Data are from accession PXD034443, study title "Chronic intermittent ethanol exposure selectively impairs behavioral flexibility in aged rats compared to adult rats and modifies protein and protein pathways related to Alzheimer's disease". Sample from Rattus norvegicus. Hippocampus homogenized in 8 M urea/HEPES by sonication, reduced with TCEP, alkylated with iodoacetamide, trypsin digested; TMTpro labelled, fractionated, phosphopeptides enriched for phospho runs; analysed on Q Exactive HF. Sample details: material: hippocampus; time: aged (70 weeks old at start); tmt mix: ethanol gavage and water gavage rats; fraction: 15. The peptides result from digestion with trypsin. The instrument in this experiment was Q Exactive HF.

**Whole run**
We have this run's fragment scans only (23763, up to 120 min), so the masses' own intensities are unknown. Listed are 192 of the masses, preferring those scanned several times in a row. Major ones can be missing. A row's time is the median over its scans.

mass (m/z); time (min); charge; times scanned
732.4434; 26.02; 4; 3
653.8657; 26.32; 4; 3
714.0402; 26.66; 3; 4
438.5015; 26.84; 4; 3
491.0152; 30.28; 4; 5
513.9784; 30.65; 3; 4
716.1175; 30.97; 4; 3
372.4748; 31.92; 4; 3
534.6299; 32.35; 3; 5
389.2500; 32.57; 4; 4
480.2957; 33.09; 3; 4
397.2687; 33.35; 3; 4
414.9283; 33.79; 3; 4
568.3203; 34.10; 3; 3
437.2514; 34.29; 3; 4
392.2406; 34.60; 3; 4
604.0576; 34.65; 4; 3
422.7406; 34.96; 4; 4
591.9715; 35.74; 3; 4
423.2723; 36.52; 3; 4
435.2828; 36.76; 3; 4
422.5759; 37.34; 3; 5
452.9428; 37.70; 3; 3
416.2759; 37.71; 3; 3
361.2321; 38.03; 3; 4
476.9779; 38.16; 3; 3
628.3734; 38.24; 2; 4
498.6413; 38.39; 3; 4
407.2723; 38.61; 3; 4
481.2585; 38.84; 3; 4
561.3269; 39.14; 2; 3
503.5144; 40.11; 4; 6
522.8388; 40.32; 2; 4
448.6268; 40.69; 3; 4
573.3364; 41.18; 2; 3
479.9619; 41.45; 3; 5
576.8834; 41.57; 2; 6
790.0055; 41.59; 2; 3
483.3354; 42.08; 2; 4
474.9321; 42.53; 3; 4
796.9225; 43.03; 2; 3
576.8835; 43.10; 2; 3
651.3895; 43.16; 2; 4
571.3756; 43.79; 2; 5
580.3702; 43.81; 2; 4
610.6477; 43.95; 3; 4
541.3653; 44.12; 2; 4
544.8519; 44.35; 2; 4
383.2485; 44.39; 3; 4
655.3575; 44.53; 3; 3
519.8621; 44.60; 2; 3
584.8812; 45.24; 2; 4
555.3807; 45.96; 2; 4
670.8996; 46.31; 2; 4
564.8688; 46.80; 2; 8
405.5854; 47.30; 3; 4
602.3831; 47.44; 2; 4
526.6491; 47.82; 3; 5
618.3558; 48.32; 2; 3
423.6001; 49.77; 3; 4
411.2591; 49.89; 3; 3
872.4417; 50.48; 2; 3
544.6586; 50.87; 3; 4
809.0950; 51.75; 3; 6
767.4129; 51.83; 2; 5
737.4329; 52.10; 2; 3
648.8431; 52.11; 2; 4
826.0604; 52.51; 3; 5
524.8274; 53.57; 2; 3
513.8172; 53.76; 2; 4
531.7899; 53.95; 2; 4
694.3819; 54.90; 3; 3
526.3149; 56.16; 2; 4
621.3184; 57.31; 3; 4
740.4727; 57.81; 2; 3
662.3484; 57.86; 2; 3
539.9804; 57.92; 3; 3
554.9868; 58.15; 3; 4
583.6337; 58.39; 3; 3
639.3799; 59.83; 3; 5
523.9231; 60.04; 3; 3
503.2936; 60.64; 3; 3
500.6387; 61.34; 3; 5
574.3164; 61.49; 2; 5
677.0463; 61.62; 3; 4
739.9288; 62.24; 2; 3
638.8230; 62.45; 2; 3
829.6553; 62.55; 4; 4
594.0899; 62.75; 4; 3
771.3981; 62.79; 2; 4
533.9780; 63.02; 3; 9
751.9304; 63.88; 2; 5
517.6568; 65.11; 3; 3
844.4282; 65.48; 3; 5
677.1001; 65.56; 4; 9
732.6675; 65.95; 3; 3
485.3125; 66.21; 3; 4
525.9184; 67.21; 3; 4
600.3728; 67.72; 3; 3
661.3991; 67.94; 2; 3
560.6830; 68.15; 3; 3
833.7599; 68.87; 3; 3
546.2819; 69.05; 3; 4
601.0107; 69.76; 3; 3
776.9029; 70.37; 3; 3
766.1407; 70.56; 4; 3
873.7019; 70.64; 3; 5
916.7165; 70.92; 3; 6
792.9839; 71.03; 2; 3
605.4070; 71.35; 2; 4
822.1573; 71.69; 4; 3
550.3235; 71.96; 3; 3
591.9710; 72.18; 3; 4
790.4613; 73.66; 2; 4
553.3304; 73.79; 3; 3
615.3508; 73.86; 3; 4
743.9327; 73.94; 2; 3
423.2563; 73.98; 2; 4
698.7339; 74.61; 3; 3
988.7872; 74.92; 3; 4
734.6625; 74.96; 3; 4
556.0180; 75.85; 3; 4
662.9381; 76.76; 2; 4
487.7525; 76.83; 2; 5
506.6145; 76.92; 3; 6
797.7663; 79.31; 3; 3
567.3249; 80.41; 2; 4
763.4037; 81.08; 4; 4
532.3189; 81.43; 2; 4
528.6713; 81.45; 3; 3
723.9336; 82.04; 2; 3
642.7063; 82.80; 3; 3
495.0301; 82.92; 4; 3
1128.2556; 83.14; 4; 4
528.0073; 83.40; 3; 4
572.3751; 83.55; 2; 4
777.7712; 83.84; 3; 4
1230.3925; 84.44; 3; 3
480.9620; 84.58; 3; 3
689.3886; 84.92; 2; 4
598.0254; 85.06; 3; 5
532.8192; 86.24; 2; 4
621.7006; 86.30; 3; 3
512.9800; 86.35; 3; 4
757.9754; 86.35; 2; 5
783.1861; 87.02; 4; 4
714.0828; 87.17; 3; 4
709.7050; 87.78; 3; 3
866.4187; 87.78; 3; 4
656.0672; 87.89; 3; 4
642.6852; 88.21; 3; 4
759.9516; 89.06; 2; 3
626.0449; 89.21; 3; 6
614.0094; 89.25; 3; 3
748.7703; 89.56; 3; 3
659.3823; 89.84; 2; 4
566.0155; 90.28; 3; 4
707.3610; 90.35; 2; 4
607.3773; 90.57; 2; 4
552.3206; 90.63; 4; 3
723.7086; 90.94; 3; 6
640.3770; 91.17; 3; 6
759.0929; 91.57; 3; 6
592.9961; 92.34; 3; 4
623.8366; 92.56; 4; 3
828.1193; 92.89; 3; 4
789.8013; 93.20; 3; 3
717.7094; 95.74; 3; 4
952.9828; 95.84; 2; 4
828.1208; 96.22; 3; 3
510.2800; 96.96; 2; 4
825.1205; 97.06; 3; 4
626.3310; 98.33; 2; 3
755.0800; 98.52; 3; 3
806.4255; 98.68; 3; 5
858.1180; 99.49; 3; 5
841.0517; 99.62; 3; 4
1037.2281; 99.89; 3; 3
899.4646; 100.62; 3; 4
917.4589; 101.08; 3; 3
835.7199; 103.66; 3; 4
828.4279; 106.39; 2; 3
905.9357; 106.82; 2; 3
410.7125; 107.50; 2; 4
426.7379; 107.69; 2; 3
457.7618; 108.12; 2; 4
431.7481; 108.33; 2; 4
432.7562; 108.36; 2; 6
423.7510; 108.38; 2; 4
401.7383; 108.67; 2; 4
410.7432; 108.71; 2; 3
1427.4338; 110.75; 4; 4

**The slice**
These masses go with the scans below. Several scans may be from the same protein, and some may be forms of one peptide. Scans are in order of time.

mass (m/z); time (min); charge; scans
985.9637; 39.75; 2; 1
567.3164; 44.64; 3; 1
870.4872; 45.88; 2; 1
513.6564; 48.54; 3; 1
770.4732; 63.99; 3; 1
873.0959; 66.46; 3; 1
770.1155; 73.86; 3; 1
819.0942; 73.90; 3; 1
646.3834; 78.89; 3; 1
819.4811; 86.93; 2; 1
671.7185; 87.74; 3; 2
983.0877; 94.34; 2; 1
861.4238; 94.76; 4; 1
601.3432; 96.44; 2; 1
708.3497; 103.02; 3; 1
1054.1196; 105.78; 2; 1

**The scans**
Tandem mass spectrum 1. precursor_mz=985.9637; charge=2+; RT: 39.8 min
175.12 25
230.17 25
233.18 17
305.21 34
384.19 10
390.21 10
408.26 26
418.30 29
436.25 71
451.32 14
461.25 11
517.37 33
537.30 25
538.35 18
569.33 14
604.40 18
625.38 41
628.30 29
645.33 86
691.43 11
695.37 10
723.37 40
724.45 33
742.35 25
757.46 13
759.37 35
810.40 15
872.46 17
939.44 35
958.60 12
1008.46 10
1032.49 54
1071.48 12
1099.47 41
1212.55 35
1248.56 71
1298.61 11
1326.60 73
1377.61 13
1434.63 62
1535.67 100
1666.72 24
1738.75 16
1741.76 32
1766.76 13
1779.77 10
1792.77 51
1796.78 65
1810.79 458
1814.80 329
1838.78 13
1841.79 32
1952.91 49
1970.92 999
Identified fragments: 175.12 -> y1 +R, 390.21 -> y3 +QS, 461.25 -> y4 +A, 645.33 -> y6 +PS, 759.37 -> y7 +N, 872.46 -> y8 +L, 1032.49 -> y9 +C(cam), 1248.56 -> y11 +SE, 1377.61 -> y12 +E, 1434.63 -> y13 +G, 1535.67 -> y14 +T, 436.25 -> b1 +(tmtpro)-M, 537.30 -> b2 +T, 723.37 -> b4 +GE, 810.40 -> b5 +S, 939.44 -> b6 +E, 1099.47 -> b7 +C(cam), 1212.55 -> b8 +L, 1326.60 -> b9 +N, 628.30 -> y6-NH3, 742.35 -> y7-NH3, 1779.77 -> b14-NH3, 408.26 -> a1, 695.37 -> a4, 1071.48 -> a7, 1298.61 -> a9, 1970.92 -> precursor, 384.19 -> internal PSAQ, 305.21 -> intact tag
Candidate peptides:
1. (tmtpro)-MTGESEC(cam)LNPSAQSR - 99%
Source protein: STE20-like serine/threonine-protein kinase (Slk, O08815)

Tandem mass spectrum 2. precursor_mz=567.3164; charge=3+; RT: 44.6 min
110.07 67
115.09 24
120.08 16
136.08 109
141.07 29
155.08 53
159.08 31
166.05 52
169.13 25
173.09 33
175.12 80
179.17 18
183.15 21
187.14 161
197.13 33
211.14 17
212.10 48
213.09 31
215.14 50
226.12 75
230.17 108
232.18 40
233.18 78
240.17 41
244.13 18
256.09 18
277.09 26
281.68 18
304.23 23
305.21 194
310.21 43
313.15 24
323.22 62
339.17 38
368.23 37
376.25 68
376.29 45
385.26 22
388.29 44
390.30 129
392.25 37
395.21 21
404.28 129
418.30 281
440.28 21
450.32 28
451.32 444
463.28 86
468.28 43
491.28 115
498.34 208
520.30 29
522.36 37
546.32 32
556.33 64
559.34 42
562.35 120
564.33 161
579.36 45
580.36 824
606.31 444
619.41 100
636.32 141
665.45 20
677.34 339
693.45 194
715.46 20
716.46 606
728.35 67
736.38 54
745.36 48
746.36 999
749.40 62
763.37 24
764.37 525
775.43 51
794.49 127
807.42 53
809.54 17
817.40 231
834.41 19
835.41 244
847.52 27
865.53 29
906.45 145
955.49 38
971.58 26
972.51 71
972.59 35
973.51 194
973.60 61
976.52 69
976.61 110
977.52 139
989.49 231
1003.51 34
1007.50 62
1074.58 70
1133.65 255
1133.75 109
Identified fragments: 451.32 -> y1 +K(tmtpro), 580.36 -> y2 +E, 693.45 -> y3 +I, 794.49 -> y4 +T, 865.53 -> y5 +A, 376.25 -> b1 +(tmtpro)-A, 491.28 -> b2 +D, 606.31 -> b3 +D, 677.34 -> b4 +A, 764.37 -> b5 +S, 835.41 -> b6 +A, 906.45 -> b7 +A, 1007.50 -> b8 +T, 562.35 -> y2-H2O, 281.68 -> y2-H2O^2, 847.52 -> y5-H2O, 746.36 -> b5-H2O, 817.40 -> b6-H2O, 989.49 -> b8-H2O, 463.28 -> a2, 736.38 -> a5, 807.42 -> a6, 141.07 -> internal AS-H2O, 155.08 -> internal AT-H2O, 159.08 -> internal AS, 173.09 -> internal AT, 187.14 -> internal TI-CO, 197.13 -> internal TI-H2O, 215.14 -> internal TI, 226.12 -> internal AAT-H2O, 244.13 -> internal AAT, 305.21 -> intact tag
Candidate peptides:
1. (tmtpro)-ADDASAATIEK(tmtpro) - 99%
Source protein: WW domain-binding protein 11 (Wbp11, Q5PQQ2)

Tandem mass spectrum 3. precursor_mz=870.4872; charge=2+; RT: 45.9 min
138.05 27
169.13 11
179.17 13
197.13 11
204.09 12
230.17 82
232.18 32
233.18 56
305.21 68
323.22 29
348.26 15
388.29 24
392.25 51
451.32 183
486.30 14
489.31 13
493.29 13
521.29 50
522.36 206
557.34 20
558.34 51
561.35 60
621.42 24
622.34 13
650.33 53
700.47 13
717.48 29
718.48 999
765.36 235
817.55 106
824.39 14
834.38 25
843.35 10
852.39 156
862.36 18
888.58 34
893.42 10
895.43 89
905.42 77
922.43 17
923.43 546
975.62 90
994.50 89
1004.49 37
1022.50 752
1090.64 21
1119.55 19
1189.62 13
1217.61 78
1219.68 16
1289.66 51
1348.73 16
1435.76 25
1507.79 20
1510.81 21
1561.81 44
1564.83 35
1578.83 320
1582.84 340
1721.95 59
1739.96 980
Identified fragments: 451.32 -> y1 +K(tmtpro), 522.36 -> y2 +A, 621.42 -> y3 +V, 718.48 -> y4 +P, 817.55 -> y5 +V, 888.58 -> y6 +A, 975.62 -> y7 +S, 1090.64 -> y8 +D, 1219.68 -> y9 +E, 1348.73 -> y10 +E, 392.25 -> b1 +(tmtpro)-S, 521.29 -> b2 +E, 650.33 -> b3 +E, 765.36 -> b4 +D, 852.39 -> b5 +S, 923.43 -> b6 +A, 1022.50 -> b7 +V, 1119.55 -> b8 +P, 1289.66 -> b10 +VA, 700.47 -> y4-H2O, 834.38 -> b5-H2O, 905.42 -> b6-H2O, 1004.49 -> b7-H2O, 493.29 -> a2, 622.34 -> a3, 824.39 -> a5, 895.43 -> a6, 994.50 -> a7, 1739.96 -> precursor, 169.13 -> internal VP-CO, 197.13 -> internal VP, 305.21 -> intact tag
Candidate peptides:
1. (tmtpro)-SEEDSAVPVAK(tmtpro) - 99%
Source protein: WW domain-binding protein 11 (Wbp11, Q5PQQ2)

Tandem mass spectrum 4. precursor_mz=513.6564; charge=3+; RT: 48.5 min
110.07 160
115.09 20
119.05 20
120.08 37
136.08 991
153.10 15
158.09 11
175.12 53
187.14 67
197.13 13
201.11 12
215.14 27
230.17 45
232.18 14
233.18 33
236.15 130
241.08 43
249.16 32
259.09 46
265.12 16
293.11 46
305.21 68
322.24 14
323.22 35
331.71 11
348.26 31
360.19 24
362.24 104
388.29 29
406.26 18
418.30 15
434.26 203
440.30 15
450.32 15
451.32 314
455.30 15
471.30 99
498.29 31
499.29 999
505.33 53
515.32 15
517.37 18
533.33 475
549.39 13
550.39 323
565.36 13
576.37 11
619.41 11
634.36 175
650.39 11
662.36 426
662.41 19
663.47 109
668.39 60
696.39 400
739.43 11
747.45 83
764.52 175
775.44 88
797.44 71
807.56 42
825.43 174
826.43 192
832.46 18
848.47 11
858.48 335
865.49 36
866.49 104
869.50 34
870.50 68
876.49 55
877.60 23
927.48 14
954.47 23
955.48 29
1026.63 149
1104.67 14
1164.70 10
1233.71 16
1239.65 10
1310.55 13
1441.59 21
Identified fragments: 451.32 -> y1 +K(tmtpro), 550.39 -> y2 +V, 663.47 -> y3 +I, 764.52 -> y4 +T, 877.60 -> y5 +I, 362.24 -> b1 +(tmtpro)-G, 499.29 -> b2 +H, 662.36 -> b3 +Y, 775.44 -> b4 +I, 876.49 -> b5 +T, 858.48 -> b5-H2O, 471.30 -> a2, 634.36 -> a3, 747.45 -> a4, 187.14 -> internal IT-CO, 197.13 -> internal IT-H2O, 215.14 -> internal IT, 110.07 -> H immonium, 136.08 -> Y immonium, 305.21 -> intact tag
Candidate peptides:
1. (tmtpro)-GHYITIVK(tmtpro) - 99%
Source protein: Ubiquitin carboxyl-terminal hydrolase 46 (Usp46, F1M625)

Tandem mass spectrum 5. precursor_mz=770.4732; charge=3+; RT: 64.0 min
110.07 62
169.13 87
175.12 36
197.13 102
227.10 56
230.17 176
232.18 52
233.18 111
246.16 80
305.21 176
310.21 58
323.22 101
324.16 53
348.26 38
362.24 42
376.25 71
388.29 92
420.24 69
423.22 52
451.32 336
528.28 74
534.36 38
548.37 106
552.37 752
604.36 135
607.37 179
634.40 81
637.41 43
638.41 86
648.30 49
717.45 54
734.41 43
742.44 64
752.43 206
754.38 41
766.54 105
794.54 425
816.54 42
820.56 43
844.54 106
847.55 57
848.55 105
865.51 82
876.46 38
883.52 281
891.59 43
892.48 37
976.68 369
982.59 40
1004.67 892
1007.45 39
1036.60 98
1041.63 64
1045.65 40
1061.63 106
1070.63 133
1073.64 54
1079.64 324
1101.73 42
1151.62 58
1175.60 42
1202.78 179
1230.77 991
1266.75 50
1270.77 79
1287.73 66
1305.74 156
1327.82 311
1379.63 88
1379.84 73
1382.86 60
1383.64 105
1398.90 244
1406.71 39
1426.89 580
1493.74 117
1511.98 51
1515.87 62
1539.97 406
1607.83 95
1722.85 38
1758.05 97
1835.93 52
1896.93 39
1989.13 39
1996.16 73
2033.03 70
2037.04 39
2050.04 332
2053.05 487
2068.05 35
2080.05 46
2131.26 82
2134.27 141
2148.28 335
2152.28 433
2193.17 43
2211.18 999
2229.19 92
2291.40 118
Identified fragments: 451.32 -> y1 +K(tmtpro), 552.37 -> y2 +T, 883.52 -> y4 +LW(diox), 982.59 -> y5 +V, 1079.64 -> y6 +P, 1305.74 -> y8 +PE, 1515.87 -> y10 +PL, 362.24 -> b1 +(tmtpro)-G, 794.54 -> b2 +K(tmtpro), 891.59 -> b3 +P, 1004.67 -> b4 +L, 1101.73 -> b5 +P, 1230.77 -> b6 +E, 1327.82 -> b7 +P, 1426.89 -> b8 +V, 1539.97 -> b9 +L, 1758.05 -> b10 +W(diox), 534.36 -> y2-H2O, 752.43 -> y3-H2O, 865.51 -> y4-H2O, 1061.63 -> y6-H2O, 1287.73 -> y8-H2O, 607.37 -> b6-NH3^2, 766.54 -> a2, 976.68 -> a4, 1202.78 -> a6, 1398.90 -> a8, 1511.98 -> a9, 169.13 -> internal PV-CO, 197.13 -> internal PV, 227.10 -> internal PE, 310.21 -> internal PVL, 324.16 -> internal PEP, 423.22 -> internal PEPV, 528.28 -> internal PVLW(diox), 754.38 -> internal PEPVLW(diox), 305.21 -> intact tag
Candidate peptides:
1. (tmtpro)-GK(tmtpro)PLPEPVLW(diox)TK(tmtpro) - 90%
Source protein: Cell adhesion molecule 2 (Cadm2, Q1WIM2)

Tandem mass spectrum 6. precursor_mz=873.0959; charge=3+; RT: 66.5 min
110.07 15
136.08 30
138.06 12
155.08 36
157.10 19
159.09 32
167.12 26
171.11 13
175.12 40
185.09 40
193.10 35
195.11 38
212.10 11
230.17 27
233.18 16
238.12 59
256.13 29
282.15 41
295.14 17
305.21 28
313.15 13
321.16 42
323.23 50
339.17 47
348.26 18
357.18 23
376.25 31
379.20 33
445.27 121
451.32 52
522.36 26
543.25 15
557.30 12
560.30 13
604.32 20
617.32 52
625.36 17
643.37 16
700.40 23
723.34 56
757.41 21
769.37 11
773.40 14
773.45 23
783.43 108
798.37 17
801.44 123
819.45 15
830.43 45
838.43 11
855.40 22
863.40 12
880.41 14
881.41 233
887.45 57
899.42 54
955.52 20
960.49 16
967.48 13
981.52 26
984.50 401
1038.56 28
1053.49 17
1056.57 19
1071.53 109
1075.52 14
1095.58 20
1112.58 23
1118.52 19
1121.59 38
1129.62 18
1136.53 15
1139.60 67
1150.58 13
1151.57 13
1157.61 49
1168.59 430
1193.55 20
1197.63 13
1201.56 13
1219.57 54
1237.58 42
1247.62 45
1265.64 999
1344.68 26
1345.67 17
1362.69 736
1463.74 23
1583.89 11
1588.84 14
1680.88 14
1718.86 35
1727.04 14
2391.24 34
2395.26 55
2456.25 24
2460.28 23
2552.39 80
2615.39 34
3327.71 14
Identified fragments: 175.12 -> y1 +R, 560.30 -> y5, 617.32 -> y6 +G, 773.40 -> y8 +GV, 830.43 -> y9 +G, 887.45 -> y10 +G, 984.50 -> y11 +P, 1071.53 -> y12 +S, 1168.59 -> y13 +P, 1265.64 -> y14 +P, 1362.69 -> y15 +P, 1463.74 -> y16 +T, 1718.86 -> y19 +PGT, 376.25 -> b1 +(tmtpro)-A, 543.25 -> b2 +S(ph), 798.37 -> b5 +PTG, 899.42 -> b6 +T, 1053.49 -> b8 +PG, 967.48 -> y11-NH3, 1150.58 -> y13-H2O, 1151.57 -> y13-NH3, 1247.62 -> y14-H2O, 1344.68 -> y15-H2O, 1345.67 -> y15-NH3, 445.27 -> b2-H3PO4, 643.37 -> b4-H3PO4, 723.34 -> b4-H2O, 700.40 -> b5-H3PO4, 801.44 -> b6-H3PO4, 881.41 -> b6-H2O, 955.52 -> b8-H3PO4, 1056.57 -> b9-H3PO4, 1136.53 -> b9-H2O, 1157.61 -> b10-H3PO4, 1237.58 -> b10-H2O, 348.26 -> a1, 155.08 -> internal PG, 157.10 -> internal GV, 167.12 -> internal PP-CO, 185.09 -> internal PS, 195.11 -> internal PP, 212.10 -> internal PGG, 238.12 -> internal PTG-H2O, 256.13 -> internal PTG, 282.15 -> internal PPS, 313.15 -> internal GTPG, 339.17 -> internal PSPG, 357.18 -> internal PTGT, 379.20 -> internal PPPS, 159.09 -> W immonium, 305.21 -> intact tag
Candidate peptides:
1. (tmtpro)-AS(ph)PTGTPGTTPPPSPGGGVGGAAWR - 99%
Source protein: Serine/threonine-protein kinase BRSK1 (Brsk1, B2DD29)

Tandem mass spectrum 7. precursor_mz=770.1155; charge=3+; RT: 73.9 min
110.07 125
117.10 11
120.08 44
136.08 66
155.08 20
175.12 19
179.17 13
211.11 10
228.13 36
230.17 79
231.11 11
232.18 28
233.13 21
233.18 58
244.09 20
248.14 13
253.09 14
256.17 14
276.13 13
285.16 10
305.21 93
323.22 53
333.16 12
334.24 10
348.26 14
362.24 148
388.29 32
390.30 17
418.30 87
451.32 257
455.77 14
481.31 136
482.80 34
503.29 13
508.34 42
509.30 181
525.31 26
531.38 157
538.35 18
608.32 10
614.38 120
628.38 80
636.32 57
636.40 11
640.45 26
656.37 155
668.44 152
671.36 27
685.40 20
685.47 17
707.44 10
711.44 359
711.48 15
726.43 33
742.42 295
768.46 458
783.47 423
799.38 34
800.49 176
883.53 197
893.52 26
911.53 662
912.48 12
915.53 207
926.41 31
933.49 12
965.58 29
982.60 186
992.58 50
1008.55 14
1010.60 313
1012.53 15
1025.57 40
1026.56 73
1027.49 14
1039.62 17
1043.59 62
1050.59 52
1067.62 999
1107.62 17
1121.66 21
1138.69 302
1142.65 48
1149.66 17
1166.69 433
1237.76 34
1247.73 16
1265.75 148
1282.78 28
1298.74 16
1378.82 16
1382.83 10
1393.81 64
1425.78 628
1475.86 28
Identified fragments: 451.32 -> y1 +K(tmtpro), 614.38 -> y2 +Y, 711.44 -> y3 +P, 768.46 -> y4 +G, 915.53 -> y5 +F, 1043.59 -> y6 +Q, 1142.65 -> y7 +V, 1298.74 -> y9 +GV, 418.30 -> b1 +(tmtpro)-L, 531.38 -> b2 +L, 668.44 -> b3 +H, 783.47 -> b4 +D, 911.53 -> b5 +Q, 1010.60 -> b6 +V, 1067.62 -> b7 +G, 1166.69 -> b8 +V, 1265.75 -> b9 +V, 1393.81 -> b10 +Q, 1026.56 -> y6-NH3, 893.52 -> b5-H2O, 992.58 -> b6-H2O, 1050.59 -> b7-NH3, 525.31 -> b7-H2O^2, 1149.66 -> b8-NH3, 1247.73 -> b9-H2O, 390.30 -> a1, 640.45 -> a3, 883.53 -> a5, 982.60 -> a6, 1039.62 -> a7, 1138.69 -> a8, 1237.76 -> a9, 155.08 -> internal GP, 228.13 -> internal QV, 244.09 -> internal DQ, 248.14 -> internal QF-CO, 253.09 -> internal HD, 256.17 -> internal VGV, 276.13 -> internal QF, 285.16 -> internal QVG, 333.16 -> internal QFG, 110.07 -> H immonium, 120.08 -> F immonium, 136.08 -> Y immonium, 305.21 -> intact tag
Candidate peptides:
1. (tmtpro)-LLHDQVGVVQFGPYK(tmtpro) - 99%
Source protein: Coatomer subunit alpha (Copa, G3V6T1)

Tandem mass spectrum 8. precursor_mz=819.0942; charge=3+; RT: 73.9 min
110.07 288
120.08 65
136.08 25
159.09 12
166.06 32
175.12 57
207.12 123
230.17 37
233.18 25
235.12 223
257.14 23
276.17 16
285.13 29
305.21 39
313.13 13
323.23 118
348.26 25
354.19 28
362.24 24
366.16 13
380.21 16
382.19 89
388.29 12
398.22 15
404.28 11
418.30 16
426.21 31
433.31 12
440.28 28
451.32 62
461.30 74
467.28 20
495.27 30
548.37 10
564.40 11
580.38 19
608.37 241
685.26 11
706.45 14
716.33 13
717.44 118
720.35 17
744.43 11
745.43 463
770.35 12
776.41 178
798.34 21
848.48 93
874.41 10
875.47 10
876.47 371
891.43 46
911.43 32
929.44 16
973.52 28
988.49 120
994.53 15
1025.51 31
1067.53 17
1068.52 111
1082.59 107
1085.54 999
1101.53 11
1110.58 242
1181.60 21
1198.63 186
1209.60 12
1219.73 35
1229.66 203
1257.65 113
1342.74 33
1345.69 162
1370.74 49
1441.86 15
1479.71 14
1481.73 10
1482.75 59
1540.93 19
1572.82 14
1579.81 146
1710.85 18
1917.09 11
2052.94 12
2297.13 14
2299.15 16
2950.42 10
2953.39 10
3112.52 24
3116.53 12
Identified fragments: 175.12 -> y1 +R, 776.41 -> y6, 891.43 -> y7 +D, 988.49 -> y8 +P, 1085.54 -> y9 +P, 1198.63 -> y10 +I, 1345.69 -> y11 +F, 1482.75 -> y12 +H, 1579.81 -> y13 +P, 1710.85 -> y14 +M, 362.24 -> b1 +(tmtpro)-G, 461.30 -> b2 +V, 608.37 -> b3 +F, 745.43 -> b4 +H, 876.47 -> b5 +M, 973.52 -> b6 +P, 1110.58 -> b7 +H, 1257.65 -> b8 +F, 1370.74 -> b9 +I, 874.41 -> y7-NH3, 1067.53 -> y9-H2O, 1068.52 -> y9-NH3, 1181.60 -> y10-NH3, 433.31 -> a2, 580.38 -> a3, 717.44 -> a4, 848.48 -> a5, 1082.59 -> a7, 1229.66 -> a8, 1342.74 -> a9, 207.12 -> internal PH-CO, 235.12 -> internal PH, 257.14 -> internal FH-CO, 285.13 -> internal FH, 366.16 -> internal HMP, 382.19 -> internal PHF, 398.22 -> internal HFI, 495.27 -> internal PHFI, 685.26 -> internal PPDC(cam)QS, 110.07 -> H immonium, 120.08 -> F immonium, 305.21 -> intact tag
Candidate peptides:
1. (tmtpro)-GVFHMPHFIPPDC(cam)QSLLR - 99%
Source protein: Serine/threonine-protein kinase BRSK1 (Brsk1, B2DD29) (or a close relative)

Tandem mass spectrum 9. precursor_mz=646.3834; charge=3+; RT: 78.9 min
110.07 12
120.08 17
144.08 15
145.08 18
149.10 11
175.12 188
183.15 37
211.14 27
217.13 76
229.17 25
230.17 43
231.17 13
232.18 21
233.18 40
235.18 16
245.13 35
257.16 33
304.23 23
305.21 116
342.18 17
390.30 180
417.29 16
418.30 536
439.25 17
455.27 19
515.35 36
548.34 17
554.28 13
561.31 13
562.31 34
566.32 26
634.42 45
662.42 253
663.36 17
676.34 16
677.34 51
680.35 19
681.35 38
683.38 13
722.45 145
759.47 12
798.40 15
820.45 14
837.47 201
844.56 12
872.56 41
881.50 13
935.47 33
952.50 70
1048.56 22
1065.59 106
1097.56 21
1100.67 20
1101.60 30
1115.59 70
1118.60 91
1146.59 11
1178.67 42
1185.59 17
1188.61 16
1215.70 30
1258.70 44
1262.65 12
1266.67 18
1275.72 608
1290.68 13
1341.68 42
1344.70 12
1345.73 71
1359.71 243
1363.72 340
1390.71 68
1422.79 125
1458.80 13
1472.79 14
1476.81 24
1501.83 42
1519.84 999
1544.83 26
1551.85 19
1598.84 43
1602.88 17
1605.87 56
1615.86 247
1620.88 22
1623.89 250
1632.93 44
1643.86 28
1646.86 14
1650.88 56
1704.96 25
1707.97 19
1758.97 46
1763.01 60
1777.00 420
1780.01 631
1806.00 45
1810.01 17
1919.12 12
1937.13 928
Identified fragments: 175.12 -> y1 +R, 722.45 -> y3 +K(tmtpro)D, 837.47 -> y4 +D, 952.50 -> y5 +D, 1065.59 -> y6 +I, 1178.67 -> y7 +I, 1275.72 -> y8 +P, 1422.79 -> y9 +F, 1519.84 -> y10 +P, 418.30 -> b1 +(tmtpro)-L, 515.35 -> b2 +P, 662.42 -> b3 +F, 759.47 -> b4 +P, 872.56 -> b5 +I, 1100.67 -> b7 +ID, 1215.70 -> b8 +D, 1763.01 -> b10 +K(tmtpro)D, 820.45 -> y4-NH3, 935.47 -> y5-NH3, 1048.56 -> y6-NH3, 1258.70 -> y8-NH3, 1501.83 -> y10-H2O, 390.30 -> a1, 634.42 -> a3, 844.56 -> a5, 1937.13 -> precursor, 183.15 -> internal PI-CO, 211.14 -> internal PI, 217.13 -> internal PF-CO, 245.13 -> internal PF, 342.18 -> internal PFP, 439.25 -> internal PIID, 455.27 -> internal PFPI, 548.34 -> internal DK(tmtpro), 554.28 -> internal PIIDD, 663.36 -> internal DDK(tmtpro), 683.38 -> internal PFPIID, 120.08 -> F immonium, 305.21 -> intact tag
Candidate peptides:
1. (tmtpro)-LPFPIIDDK(tmtpro)DR - 99%
Source protein: Peroxiredoxin-6 (Prdx6, O35244)

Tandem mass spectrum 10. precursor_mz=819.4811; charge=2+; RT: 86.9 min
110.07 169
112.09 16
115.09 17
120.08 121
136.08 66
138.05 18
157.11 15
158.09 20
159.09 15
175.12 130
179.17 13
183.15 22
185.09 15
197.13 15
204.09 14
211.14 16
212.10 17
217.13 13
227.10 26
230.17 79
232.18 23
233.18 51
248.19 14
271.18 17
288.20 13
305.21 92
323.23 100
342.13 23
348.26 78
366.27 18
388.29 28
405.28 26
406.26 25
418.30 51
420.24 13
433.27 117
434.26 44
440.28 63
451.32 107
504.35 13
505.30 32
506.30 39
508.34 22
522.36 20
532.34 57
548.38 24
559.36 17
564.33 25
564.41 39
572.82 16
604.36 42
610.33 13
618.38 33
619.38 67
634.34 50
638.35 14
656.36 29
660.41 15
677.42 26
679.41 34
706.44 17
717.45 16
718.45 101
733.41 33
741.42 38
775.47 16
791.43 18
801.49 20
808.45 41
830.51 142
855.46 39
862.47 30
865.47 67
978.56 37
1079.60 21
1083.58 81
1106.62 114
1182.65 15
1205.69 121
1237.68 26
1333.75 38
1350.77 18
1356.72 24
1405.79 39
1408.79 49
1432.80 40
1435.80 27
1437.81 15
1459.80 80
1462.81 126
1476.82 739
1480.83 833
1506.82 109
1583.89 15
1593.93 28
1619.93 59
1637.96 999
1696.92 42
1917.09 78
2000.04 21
Identified fragments: 175.12 -> y1 +R, 288.20 -> y2 +L, 559.36 -> y5 +TGL, 660.41 -> y6 +T, 830.51 -> y8 +GL, 1106.62 -> y10 +FE, 1205.69 -> y11 +V, 433.27 -> b1 +(tmtpro)-Q, 532.34 -> b2 +V, 679.41 -> b3 +F, 808.45 -> b4 +E, 865.47 -> b5 +G, 978.56 -> b6 +L, 1079.60 -> b7 +T, 1237.68 -> b9 +TG, 1350.77 -> b10 +L, 157.11 -> y1-H2O, 158.09 -> y1-NH3, 271.18 -> y2-NH3, 791.43 -> b4-NH3, 405.28 -> a1, 504.35 -> a2, 1637.96 -> precursor, 112.09 -> R-NH3 immonium, 120.08 -> F immonium, 305.21 -> intact tag
Candidate peptides:
1. (tmtpro)-QVFEGLTTGLLR - 99%
Source protein: S-phase cyclin A-associated protein in the ER (Scaper, A0ABK0M1U7)

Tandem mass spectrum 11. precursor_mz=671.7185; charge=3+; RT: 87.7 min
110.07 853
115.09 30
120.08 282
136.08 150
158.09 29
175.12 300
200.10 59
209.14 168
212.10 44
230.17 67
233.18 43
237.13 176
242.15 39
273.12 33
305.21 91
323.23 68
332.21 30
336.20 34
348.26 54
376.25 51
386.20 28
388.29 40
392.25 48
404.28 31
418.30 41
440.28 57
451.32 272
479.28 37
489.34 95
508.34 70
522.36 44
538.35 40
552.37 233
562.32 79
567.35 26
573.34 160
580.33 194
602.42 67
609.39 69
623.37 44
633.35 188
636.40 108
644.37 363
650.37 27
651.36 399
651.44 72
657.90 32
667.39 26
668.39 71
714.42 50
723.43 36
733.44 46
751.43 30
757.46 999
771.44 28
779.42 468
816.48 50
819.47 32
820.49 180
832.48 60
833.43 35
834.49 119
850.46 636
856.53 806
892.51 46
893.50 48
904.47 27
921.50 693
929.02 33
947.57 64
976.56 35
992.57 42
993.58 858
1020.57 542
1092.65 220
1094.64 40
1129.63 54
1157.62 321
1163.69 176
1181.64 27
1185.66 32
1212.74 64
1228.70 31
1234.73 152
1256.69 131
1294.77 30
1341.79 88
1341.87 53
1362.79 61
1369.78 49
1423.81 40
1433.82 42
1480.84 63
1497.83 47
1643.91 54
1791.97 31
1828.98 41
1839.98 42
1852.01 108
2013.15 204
Identified fragments: 175.12 -> y1 +R, 573.34 -> y5, 644.37 -> y6 +A, 757.46 -> y7 +I, 856.53 -> y8 +V, 993.58 -> y9 +H, 1092.65 -> y10 +V, 1163.69 -> y11 +A, 1234.73 -> y12 +A, 1362.79 -> y13 +Q, 1433.82 -> y14 +A, 392.25 -> b1 +(tmtpro)-S, 479.28 -> b2 +S, 580.33 -> b3 +T, 651.36 -> b4 +A, 779.42 -> b5 +Q, 850.46 -> b6 +A, 921.50 -> b7 +A, 1020.57 -> b8 +V, 1157.62 -> b9 +H, 1256.69 -> b10 +V, 1369.78 -> b11 +I, 1497.83 -> b13 +AG, 158.09 -> y1-NH3, 273.12 -> y2-NH3, 386.20 -> y3-NH3, 976.56 -> y9-NH3, 562.32 -> b3-H2O, 633.35 -> b4-H2O, 833.43 -> b6-NH3, 904.47 -> b7-NH3, 623.37 -> a4, 751.43 -> a5, 893.50 -> a7, 992.57 -> a8, 1129.63 -> a9, 1228.70 -> a10, 1341.79 -> a11, 2013.15 -> precursor, 200.10 -> internal AQ, 209.14 -> internal VH-CO, 237.13 -> internal VH, 242.15 -> internal AAV, 336.20 -> internal VHV, 110.07 -> H immonium, 305.21 -> intact tag
Candidate peptides:
1. (tmtpro)-SSTAQAAVHVIAGLLDR - 99%
Source protein: Secernin-2 (Scrn2, Q6AYR8)

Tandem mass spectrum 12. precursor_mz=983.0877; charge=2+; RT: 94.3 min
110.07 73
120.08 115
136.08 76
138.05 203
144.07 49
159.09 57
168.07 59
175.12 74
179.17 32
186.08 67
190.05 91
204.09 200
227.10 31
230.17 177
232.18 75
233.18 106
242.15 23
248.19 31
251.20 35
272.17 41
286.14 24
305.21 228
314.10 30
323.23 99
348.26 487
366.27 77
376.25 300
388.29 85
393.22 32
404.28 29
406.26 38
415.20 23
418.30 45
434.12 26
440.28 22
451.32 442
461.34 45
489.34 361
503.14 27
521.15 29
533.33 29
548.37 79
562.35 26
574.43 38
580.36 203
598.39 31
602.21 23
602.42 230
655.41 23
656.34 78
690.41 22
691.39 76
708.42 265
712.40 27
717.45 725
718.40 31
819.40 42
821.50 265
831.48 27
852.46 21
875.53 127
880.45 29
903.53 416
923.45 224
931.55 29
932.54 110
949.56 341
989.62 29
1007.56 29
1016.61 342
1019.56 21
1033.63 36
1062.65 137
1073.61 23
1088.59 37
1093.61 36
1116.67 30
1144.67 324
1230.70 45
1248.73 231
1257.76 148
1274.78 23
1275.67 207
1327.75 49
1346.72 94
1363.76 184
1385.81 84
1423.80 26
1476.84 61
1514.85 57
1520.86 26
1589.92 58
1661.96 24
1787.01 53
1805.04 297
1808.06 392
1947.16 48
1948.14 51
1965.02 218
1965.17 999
Identified fragments: 451.32 -> y1 +K(tmtpro), 580.36 -> y2 +E, 708.42 -> y3 +Q, 821.50 -> y4 +L, 949.56 -> y5 +Q, 1062.65 -> y6 +I, 1248.73 -> y7 +W, 1363.76 -> y8 +D, 1476.84 -> y9 +I, 1589.92 -> y10 +L, 376.25 -> b1 +(tmtpro)-A, 489.34 -> b2 +L, 602.42 -> b3 +I, 717.45 -> b4 +D, 903.53 -> b5 +W, 1016.61 -> b6 +I, 1144.67 -> b7 +Q, 1257.76 -> b8 +L, 1385.81 -> b9 +Q, 1514.85 -> b10 +E, 562.35 -> y2-H2O, 690.41 -> y3-H2O, 691.39 -> y3-NH3, 931.55 -> y5-H2O, 932.54 -> y5-NH3, 348.26 -> a1, 461.34 -> a2, 574.43 -> a3, 875.53 -> a5, 1116.67 -> a7, 1965.17 -> precursor, 242.15 -> internal IQ, 415.20 -> internal IDW, 159.09 -> W immonium, 305.21 -> intact tag
Candidate peptides:
1. (tmtpro)-ALIDWIQLQEK(tmtpro) - 99%
Source protein: S-phase cyclin A-associated protein in the ER (Scaper, A0ABK0M1U7)

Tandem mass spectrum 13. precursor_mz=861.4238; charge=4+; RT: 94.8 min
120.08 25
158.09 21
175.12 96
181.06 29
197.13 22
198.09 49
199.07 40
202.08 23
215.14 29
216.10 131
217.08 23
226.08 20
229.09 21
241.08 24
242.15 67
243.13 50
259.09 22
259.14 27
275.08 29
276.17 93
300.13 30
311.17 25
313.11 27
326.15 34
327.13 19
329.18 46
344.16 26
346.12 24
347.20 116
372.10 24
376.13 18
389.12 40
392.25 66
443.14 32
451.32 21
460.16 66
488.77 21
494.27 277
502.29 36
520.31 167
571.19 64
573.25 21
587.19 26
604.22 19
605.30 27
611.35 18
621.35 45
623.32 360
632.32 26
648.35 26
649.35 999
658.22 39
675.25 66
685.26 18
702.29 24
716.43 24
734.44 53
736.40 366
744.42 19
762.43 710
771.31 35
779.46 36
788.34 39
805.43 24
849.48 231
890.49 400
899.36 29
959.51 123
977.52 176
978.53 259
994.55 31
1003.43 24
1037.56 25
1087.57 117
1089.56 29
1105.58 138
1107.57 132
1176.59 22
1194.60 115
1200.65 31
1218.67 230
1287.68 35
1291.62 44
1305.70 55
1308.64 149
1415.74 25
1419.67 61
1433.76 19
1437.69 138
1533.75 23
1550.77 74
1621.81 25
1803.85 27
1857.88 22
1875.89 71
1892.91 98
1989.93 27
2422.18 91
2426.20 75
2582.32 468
Identified fragments: 175.12 -> y1 +R, 276.17 -> y2 +T, 347.20 -> y3 +A, 494.27 -> y4 +F, 623.32 -> y5 +E, 736.40 -> y6 +L, 849.48 -> y7 +L, 978.53 -> y8 +E, 1107.57 -> y9 +E, 1194.60 -> y10 +S, 1308.64 -> y11 +N, 1437.69 -> y12 +E, 1550.77 -> y13 +L, 1621.81 -> y14 +A, 392.25 -> b1 +(tmtpro)-S, 520.31 -> b2 +Q, 649.35 -> b3 +E, 762.43 -> b4 +L, 890.49 -> b5 +Q, 977.52 -> b6 +S, 1105.58 -> b7 +Q, 1218.67 -> b8 +L, 1305.70 -> b9 +S, 1433.76 -> b10 +Q, 1892.91 -> b14, 158.09 -> y1-NH3, 259.14 -> y2-NH3, 605.30 -> y5-H2O, 1089.56 -> y9-H2O, 1176.59 -> y10-H2O, 1291.62 -> y11-NH3, 1419.67 -> y12-H2O, 1533.75 -> y13-NH3, 502.29 -> b2-H2O, 632.32 -> b3-NH3, 744.42 -> b4-H2O, 959.51 -> b6-H2O, 1087.57 -> b7-H2O, 1200.65 -> b8-H2O, 1287.68 -> b9-H2O, 1415.74 -> b10-H2O, 1803.85 -> b13-H2O, 1875.89 -> b14-NH3, 621.35 -> a3, 734.44 -> a4, 198.09 -> internal QS-H2O, 199.07 -> internal SE-H2O, 202.08 -> internal NS, 215.14 -> internal EL-CO, 216.10 -> internal QS, 217.08 -> internal SE, 229.09 -> internal NN, 241.08 -> internal EE-H2O, 242.15 -> internal LQ, 243.13 -> internal EL, 259.09 -> internal EE, 275.08 -> internal C(cam)N, 300.13 -> internal NNA, 311.17 -> internal LQS-H2O, 326.15 -> internal QSQ-H2O, 329.18 -> internal LQS, 344.16 -> internal QSQ, 346.12 -> internal SEE, 376.13 -> internal SQC(cam), 389.12 -> internal C(cam)NN, 460.16 -> internal C(cam)NNA, 120.08 -> F immonium
Candidate peptides:
1. (tmtpro)-SQELQSQLSQC(cam)NNALENSEELLEFATR - 99%
Source protein: Fibronectin type III and SPRY domain containing 1-like (Fsd1l, A0A0G2JZ60)

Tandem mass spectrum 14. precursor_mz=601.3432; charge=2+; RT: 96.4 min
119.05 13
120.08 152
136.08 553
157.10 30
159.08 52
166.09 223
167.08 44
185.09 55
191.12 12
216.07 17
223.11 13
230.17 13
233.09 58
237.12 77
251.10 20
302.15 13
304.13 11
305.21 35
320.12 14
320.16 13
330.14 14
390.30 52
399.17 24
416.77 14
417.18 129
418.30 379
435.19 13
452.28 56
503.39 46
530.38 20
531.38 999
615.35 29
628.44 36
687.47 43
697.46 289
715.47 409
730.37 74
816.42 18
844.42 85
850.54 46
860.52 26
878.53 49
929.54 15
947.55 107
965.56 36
Identified fragments: 166.09 -> y1 +F, 237.12 -> y2 +A, 418.30 -> b1 +(tmtpro)-L, 531.38 -> b2 +L, 628.44 -> b3 +P, 715.47 -> b4 +S, 878.53 -> b5 +Y, 965.56 -> b6 +S, 697.46 -> b4-H2O, 860.52 -> b5-H2O, 947.55 -> b6-H2O, 390.30 -> a1, 503.39 -> a2, 687.47 -> a4, 850.54 -> a5, 157.10 -> internal PS-CO, 159.08 -> internal SA, 167.08 -> internal PS-H2O, 185.09 -> internal PS, 223.11 -> internal SY-CO, 233.09 -> internal SY-H2O, 251.10 -> internal SY, 435.19 -> internal PSYS, 120.08 -> F immonium, 136.08 -> Y immonium, 305.21 -> intact tag
Candidate peptides:
1. (tmtpro)-LLPSYSAF - 99%
Source protein: Protocadherin 1 (Pcdh1, A0A8I5XVV3)

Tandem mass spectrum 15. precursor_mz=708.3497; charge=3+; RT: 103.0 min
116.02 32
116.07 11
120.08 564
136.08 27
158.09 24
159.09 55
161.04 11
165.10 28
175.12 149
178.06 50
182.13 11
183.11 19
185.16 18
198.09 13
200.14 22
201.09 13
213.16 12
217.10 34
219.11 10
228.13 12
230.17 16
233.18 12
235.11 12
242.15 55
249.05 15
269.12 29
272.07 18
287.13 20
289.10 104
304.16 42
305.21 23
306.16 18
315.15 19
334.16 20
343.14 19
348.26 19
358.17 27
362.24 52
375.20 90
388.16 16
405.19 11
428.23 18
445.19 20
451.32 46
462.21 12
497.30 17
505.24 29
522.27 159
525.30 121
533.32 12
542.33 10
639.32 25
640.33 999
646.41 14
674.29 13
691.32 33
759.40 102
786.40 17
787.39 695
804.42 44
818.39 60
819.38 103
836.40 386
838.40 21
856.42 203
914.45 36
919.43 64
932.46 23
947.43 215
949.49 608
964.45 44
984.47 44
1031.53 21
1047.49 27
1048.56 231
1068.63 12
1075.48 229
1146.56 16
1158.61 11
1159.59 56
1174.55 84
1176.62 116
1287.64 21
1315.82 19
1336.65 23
Identified fragments: 175.12 -> y1 +R, 304.16 -> y2 +E, 375.20 -> y3 +A, 522.27 -> y4 +F, 836.40 -> y6 +QW, 949.49 -> y7 +L, 1048.56 -> y8 +V, 1176.62 -> y9 +Q, 1336.65 -> y10 +C(cam), 362.24 -> b1 +(tmtpro)-G, 525.30 -> b2 +Y, 640.33 -> b3 +D, 787.39 -> b4 +F, 947.43 -> b5 +C(cam), 1075.48 -> b6 +Q, 1174.55 -> b7 +V, 1287.64 -> b8 +L, 158.09 -> y1-NH3, 287.13 -> y2-NH3, 358.17 -> y3-NH3, 505.24 -> y4-NH3, 691.32 -> y5-NH3, 818.39 -> y6-H2O, 819.38 -> y6-NH3, 932.46 -> y7-NH3, 1031.53 -> y8-NH3, 1158.61 -> y9-H2O, 1159.59 -> y9-NH3, 497.30 -> a2, 759.40 -> a4, 919.43 -> a5, 1047.49 -> a6, 1146.56 -> a7, 185.16 -> internal VL-CO, 200.14 -> internal QV-CO, 201.09 -> internal AE, 213.16 -> internal VL, 219.11 -> internal FA, 228.13 -> internal QV, 242.15 -> internal LQ, 289.10 -> internal C(cam)Q, 306.16 -> internal WF-CO, 315.15 -> internal QW, 334.16 -> internal WF, 388.16 -> internal C(cam)QV, 405.19 -> internal WFA, 428.23 -> internal LQW, 462.21 -> internal QWF, 120.08 -> F immonium, 136.08 -> Y immonium, 159.09 -> W immonium, 305.21 -> intact tag
Candidate peptides:
1. (tmtpro)-GYDFC(cam)QVLQWFAER - 99%
Source protein: EH-domain containing 4 (Ehd4, Q8R3Z7)

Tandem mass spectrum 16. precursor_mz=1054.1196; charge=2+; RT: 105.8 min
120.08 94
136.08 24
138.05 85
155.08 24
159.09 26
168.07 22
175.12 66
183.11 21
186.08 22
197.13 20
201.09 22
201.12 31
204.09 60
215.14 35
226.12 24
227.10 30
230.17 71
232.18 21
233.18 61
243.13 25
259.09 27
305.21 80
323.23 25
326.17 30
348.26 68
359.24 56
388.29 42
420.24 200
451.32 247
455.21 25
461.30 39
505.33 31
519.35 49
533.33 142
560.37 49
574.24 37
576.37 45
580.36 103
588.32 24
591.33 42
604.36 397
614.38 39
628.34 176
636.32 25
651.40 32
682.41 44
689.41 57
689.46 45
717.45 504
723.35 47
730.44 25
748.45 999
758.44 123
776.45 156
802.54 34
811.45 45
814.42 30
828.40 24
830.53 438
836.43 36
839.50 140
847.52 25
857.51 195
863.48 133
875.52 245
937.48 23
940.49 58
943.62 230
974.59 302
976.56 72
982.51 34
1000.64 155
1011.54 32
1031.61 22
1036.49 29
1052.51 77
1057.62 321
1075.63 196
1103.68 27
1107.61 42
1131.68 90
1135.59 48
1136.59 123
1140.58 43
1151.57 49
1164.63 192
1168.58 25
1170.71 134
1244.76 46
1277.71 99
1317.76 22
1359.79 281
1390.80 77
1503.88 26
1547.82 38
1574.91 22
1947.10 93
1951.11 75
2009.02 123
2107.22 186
Identified fragments: 451.32 -> y1 +K(tmtpro), 580.36 -> y2 +E, 651.40 -> y3 +A, 748.45 -> y4 +P, 863.48 -> y5 +D, 976.56 -> y6 +L, 1107.61 -> y7 +M, 1164.63 -> y8 +G, 1277.71 -> y9 +L, 1390.80 -> y10 +L, 1503.88 -> y11 +I, 1574.91 -> y12 +A, 420.24 -> b1 +(tmtpro)-D, 533.33 -> b2 +L, 604.36 -> b3 +A, 717.45 -> b4 +I, 830.53 -> b5 +L, 943.62 -> b6 +L, 1000.64 -> b7 +G, 1131.68 -> b8 +M, 1244.76 -> b9 +L, 1359.79 -> b10 +D, 730.44 -> y4-H2O, 505.33 -> a2, 576.37 -> a3, 802.54 -> a5, 1103.68 -> a8, 2107.22 -> precursor, 201.09 -> internal AE, 326.17 -> internal LDP, 305.21 -> intact tag
Candidate peptides:
1. (tmtpro)-DLAILLGMLDPAEK(tmtpro) - 99%
Source protein: Peroxiredoxin-6 (Prdx6, O35244)

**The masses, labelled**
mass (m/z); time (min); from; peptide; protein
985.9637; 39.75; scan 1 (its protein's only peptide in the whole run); (tmtpro)-MTGESEC(cam)LNPSAQSR; Slk (rests on one peptide)
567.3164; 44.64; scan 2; (tmtpro)-ADDASAATIEK(tmtpro); Wbp11
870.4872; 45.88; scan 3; (tmtpro)-SEEDSAVPVAK(tmtpro); Wbp11
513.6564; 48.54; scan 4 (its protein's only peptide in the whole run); (tmtpro)-GHYITIVK(tmtpro); Usp46 (rests on one peptide)
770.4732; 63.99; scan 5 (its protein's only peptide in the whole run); (tmtpro)-GK(tmtpro)PLPEPVLW(diox)TK(tmtpro); Cadm2 (rests on one peptide)
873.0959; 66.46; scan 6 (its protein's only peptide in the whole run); (tmtpro)-AS(ph)PTGTPGTTPPPSPGGGVGGAAWR; Brsk1 (rests on one peptide)
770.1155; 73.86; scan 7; (tmtpro)-LLHDQVGVVQFGPYK(tmtpro); Copa
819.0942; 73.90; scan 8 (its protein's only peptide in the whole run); (tmtpro)-GVFHMPHFIPPDC(cam)QSLLR; Brsk1 (or a close relative) (rests on one peptide)
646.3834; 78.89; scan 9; (tmtpro)-LPFPIIDDK(tmtpro)DR; Prdx6
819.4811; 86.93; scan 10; (tmtpro)-QVFEGLTTGLLR; Scaper
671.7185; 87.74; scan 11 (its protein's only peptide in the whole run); (tmtpro)-SSTAQAAVHVIAGLLDR; Scrn2 (rests on one peptide)
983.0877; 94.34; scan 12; (tmtpro)-ALIDWIQLQEK(tmtpro); Scaper
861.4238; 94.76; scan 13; (tmtpro)-SQELQSQLSQC(cam)NNALENSEELLEFATR; Fsd1l
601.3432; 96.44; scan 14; (tmtpro)-LLPSYSAF; Pcdh1
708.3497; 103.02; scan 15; (tmtpro)-GYDFC(cam)QVLQWFAER; Ehd4
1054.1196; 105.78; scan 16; (tmtpro)-DLAILLGMLDPAEK(tmtpro); Prdx6

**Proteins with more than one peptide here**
- Scans 2 and 3: 2 peptides of WW domain-binding protein 11 (Wbp11, Q5PQQ2). These scans cover residues 546-556 and 600-610 of its 641 residues.
- Scans 6 and 8: 2 peptides of Serine/threonine-protein kinase BRSK1 (Brsk1, B2DD29). These scans cover residues 246-263 and 526-550 of its 778 residues. 1 of the peptides could also come from a close relative.
- Scans 9 and 16: 2 peptides of Peroxiredoxin-6 (Prdx6, O35244). These scans cover residues 98-122 of its 224 residues.
- Scans 10 and 12: 2 peptides of S-phase cyclin A-associated protein in the ER (Scaper, A0ABK0M1U7). These scans cover residues 141-151 and 1037-1048 of its 1392 residues.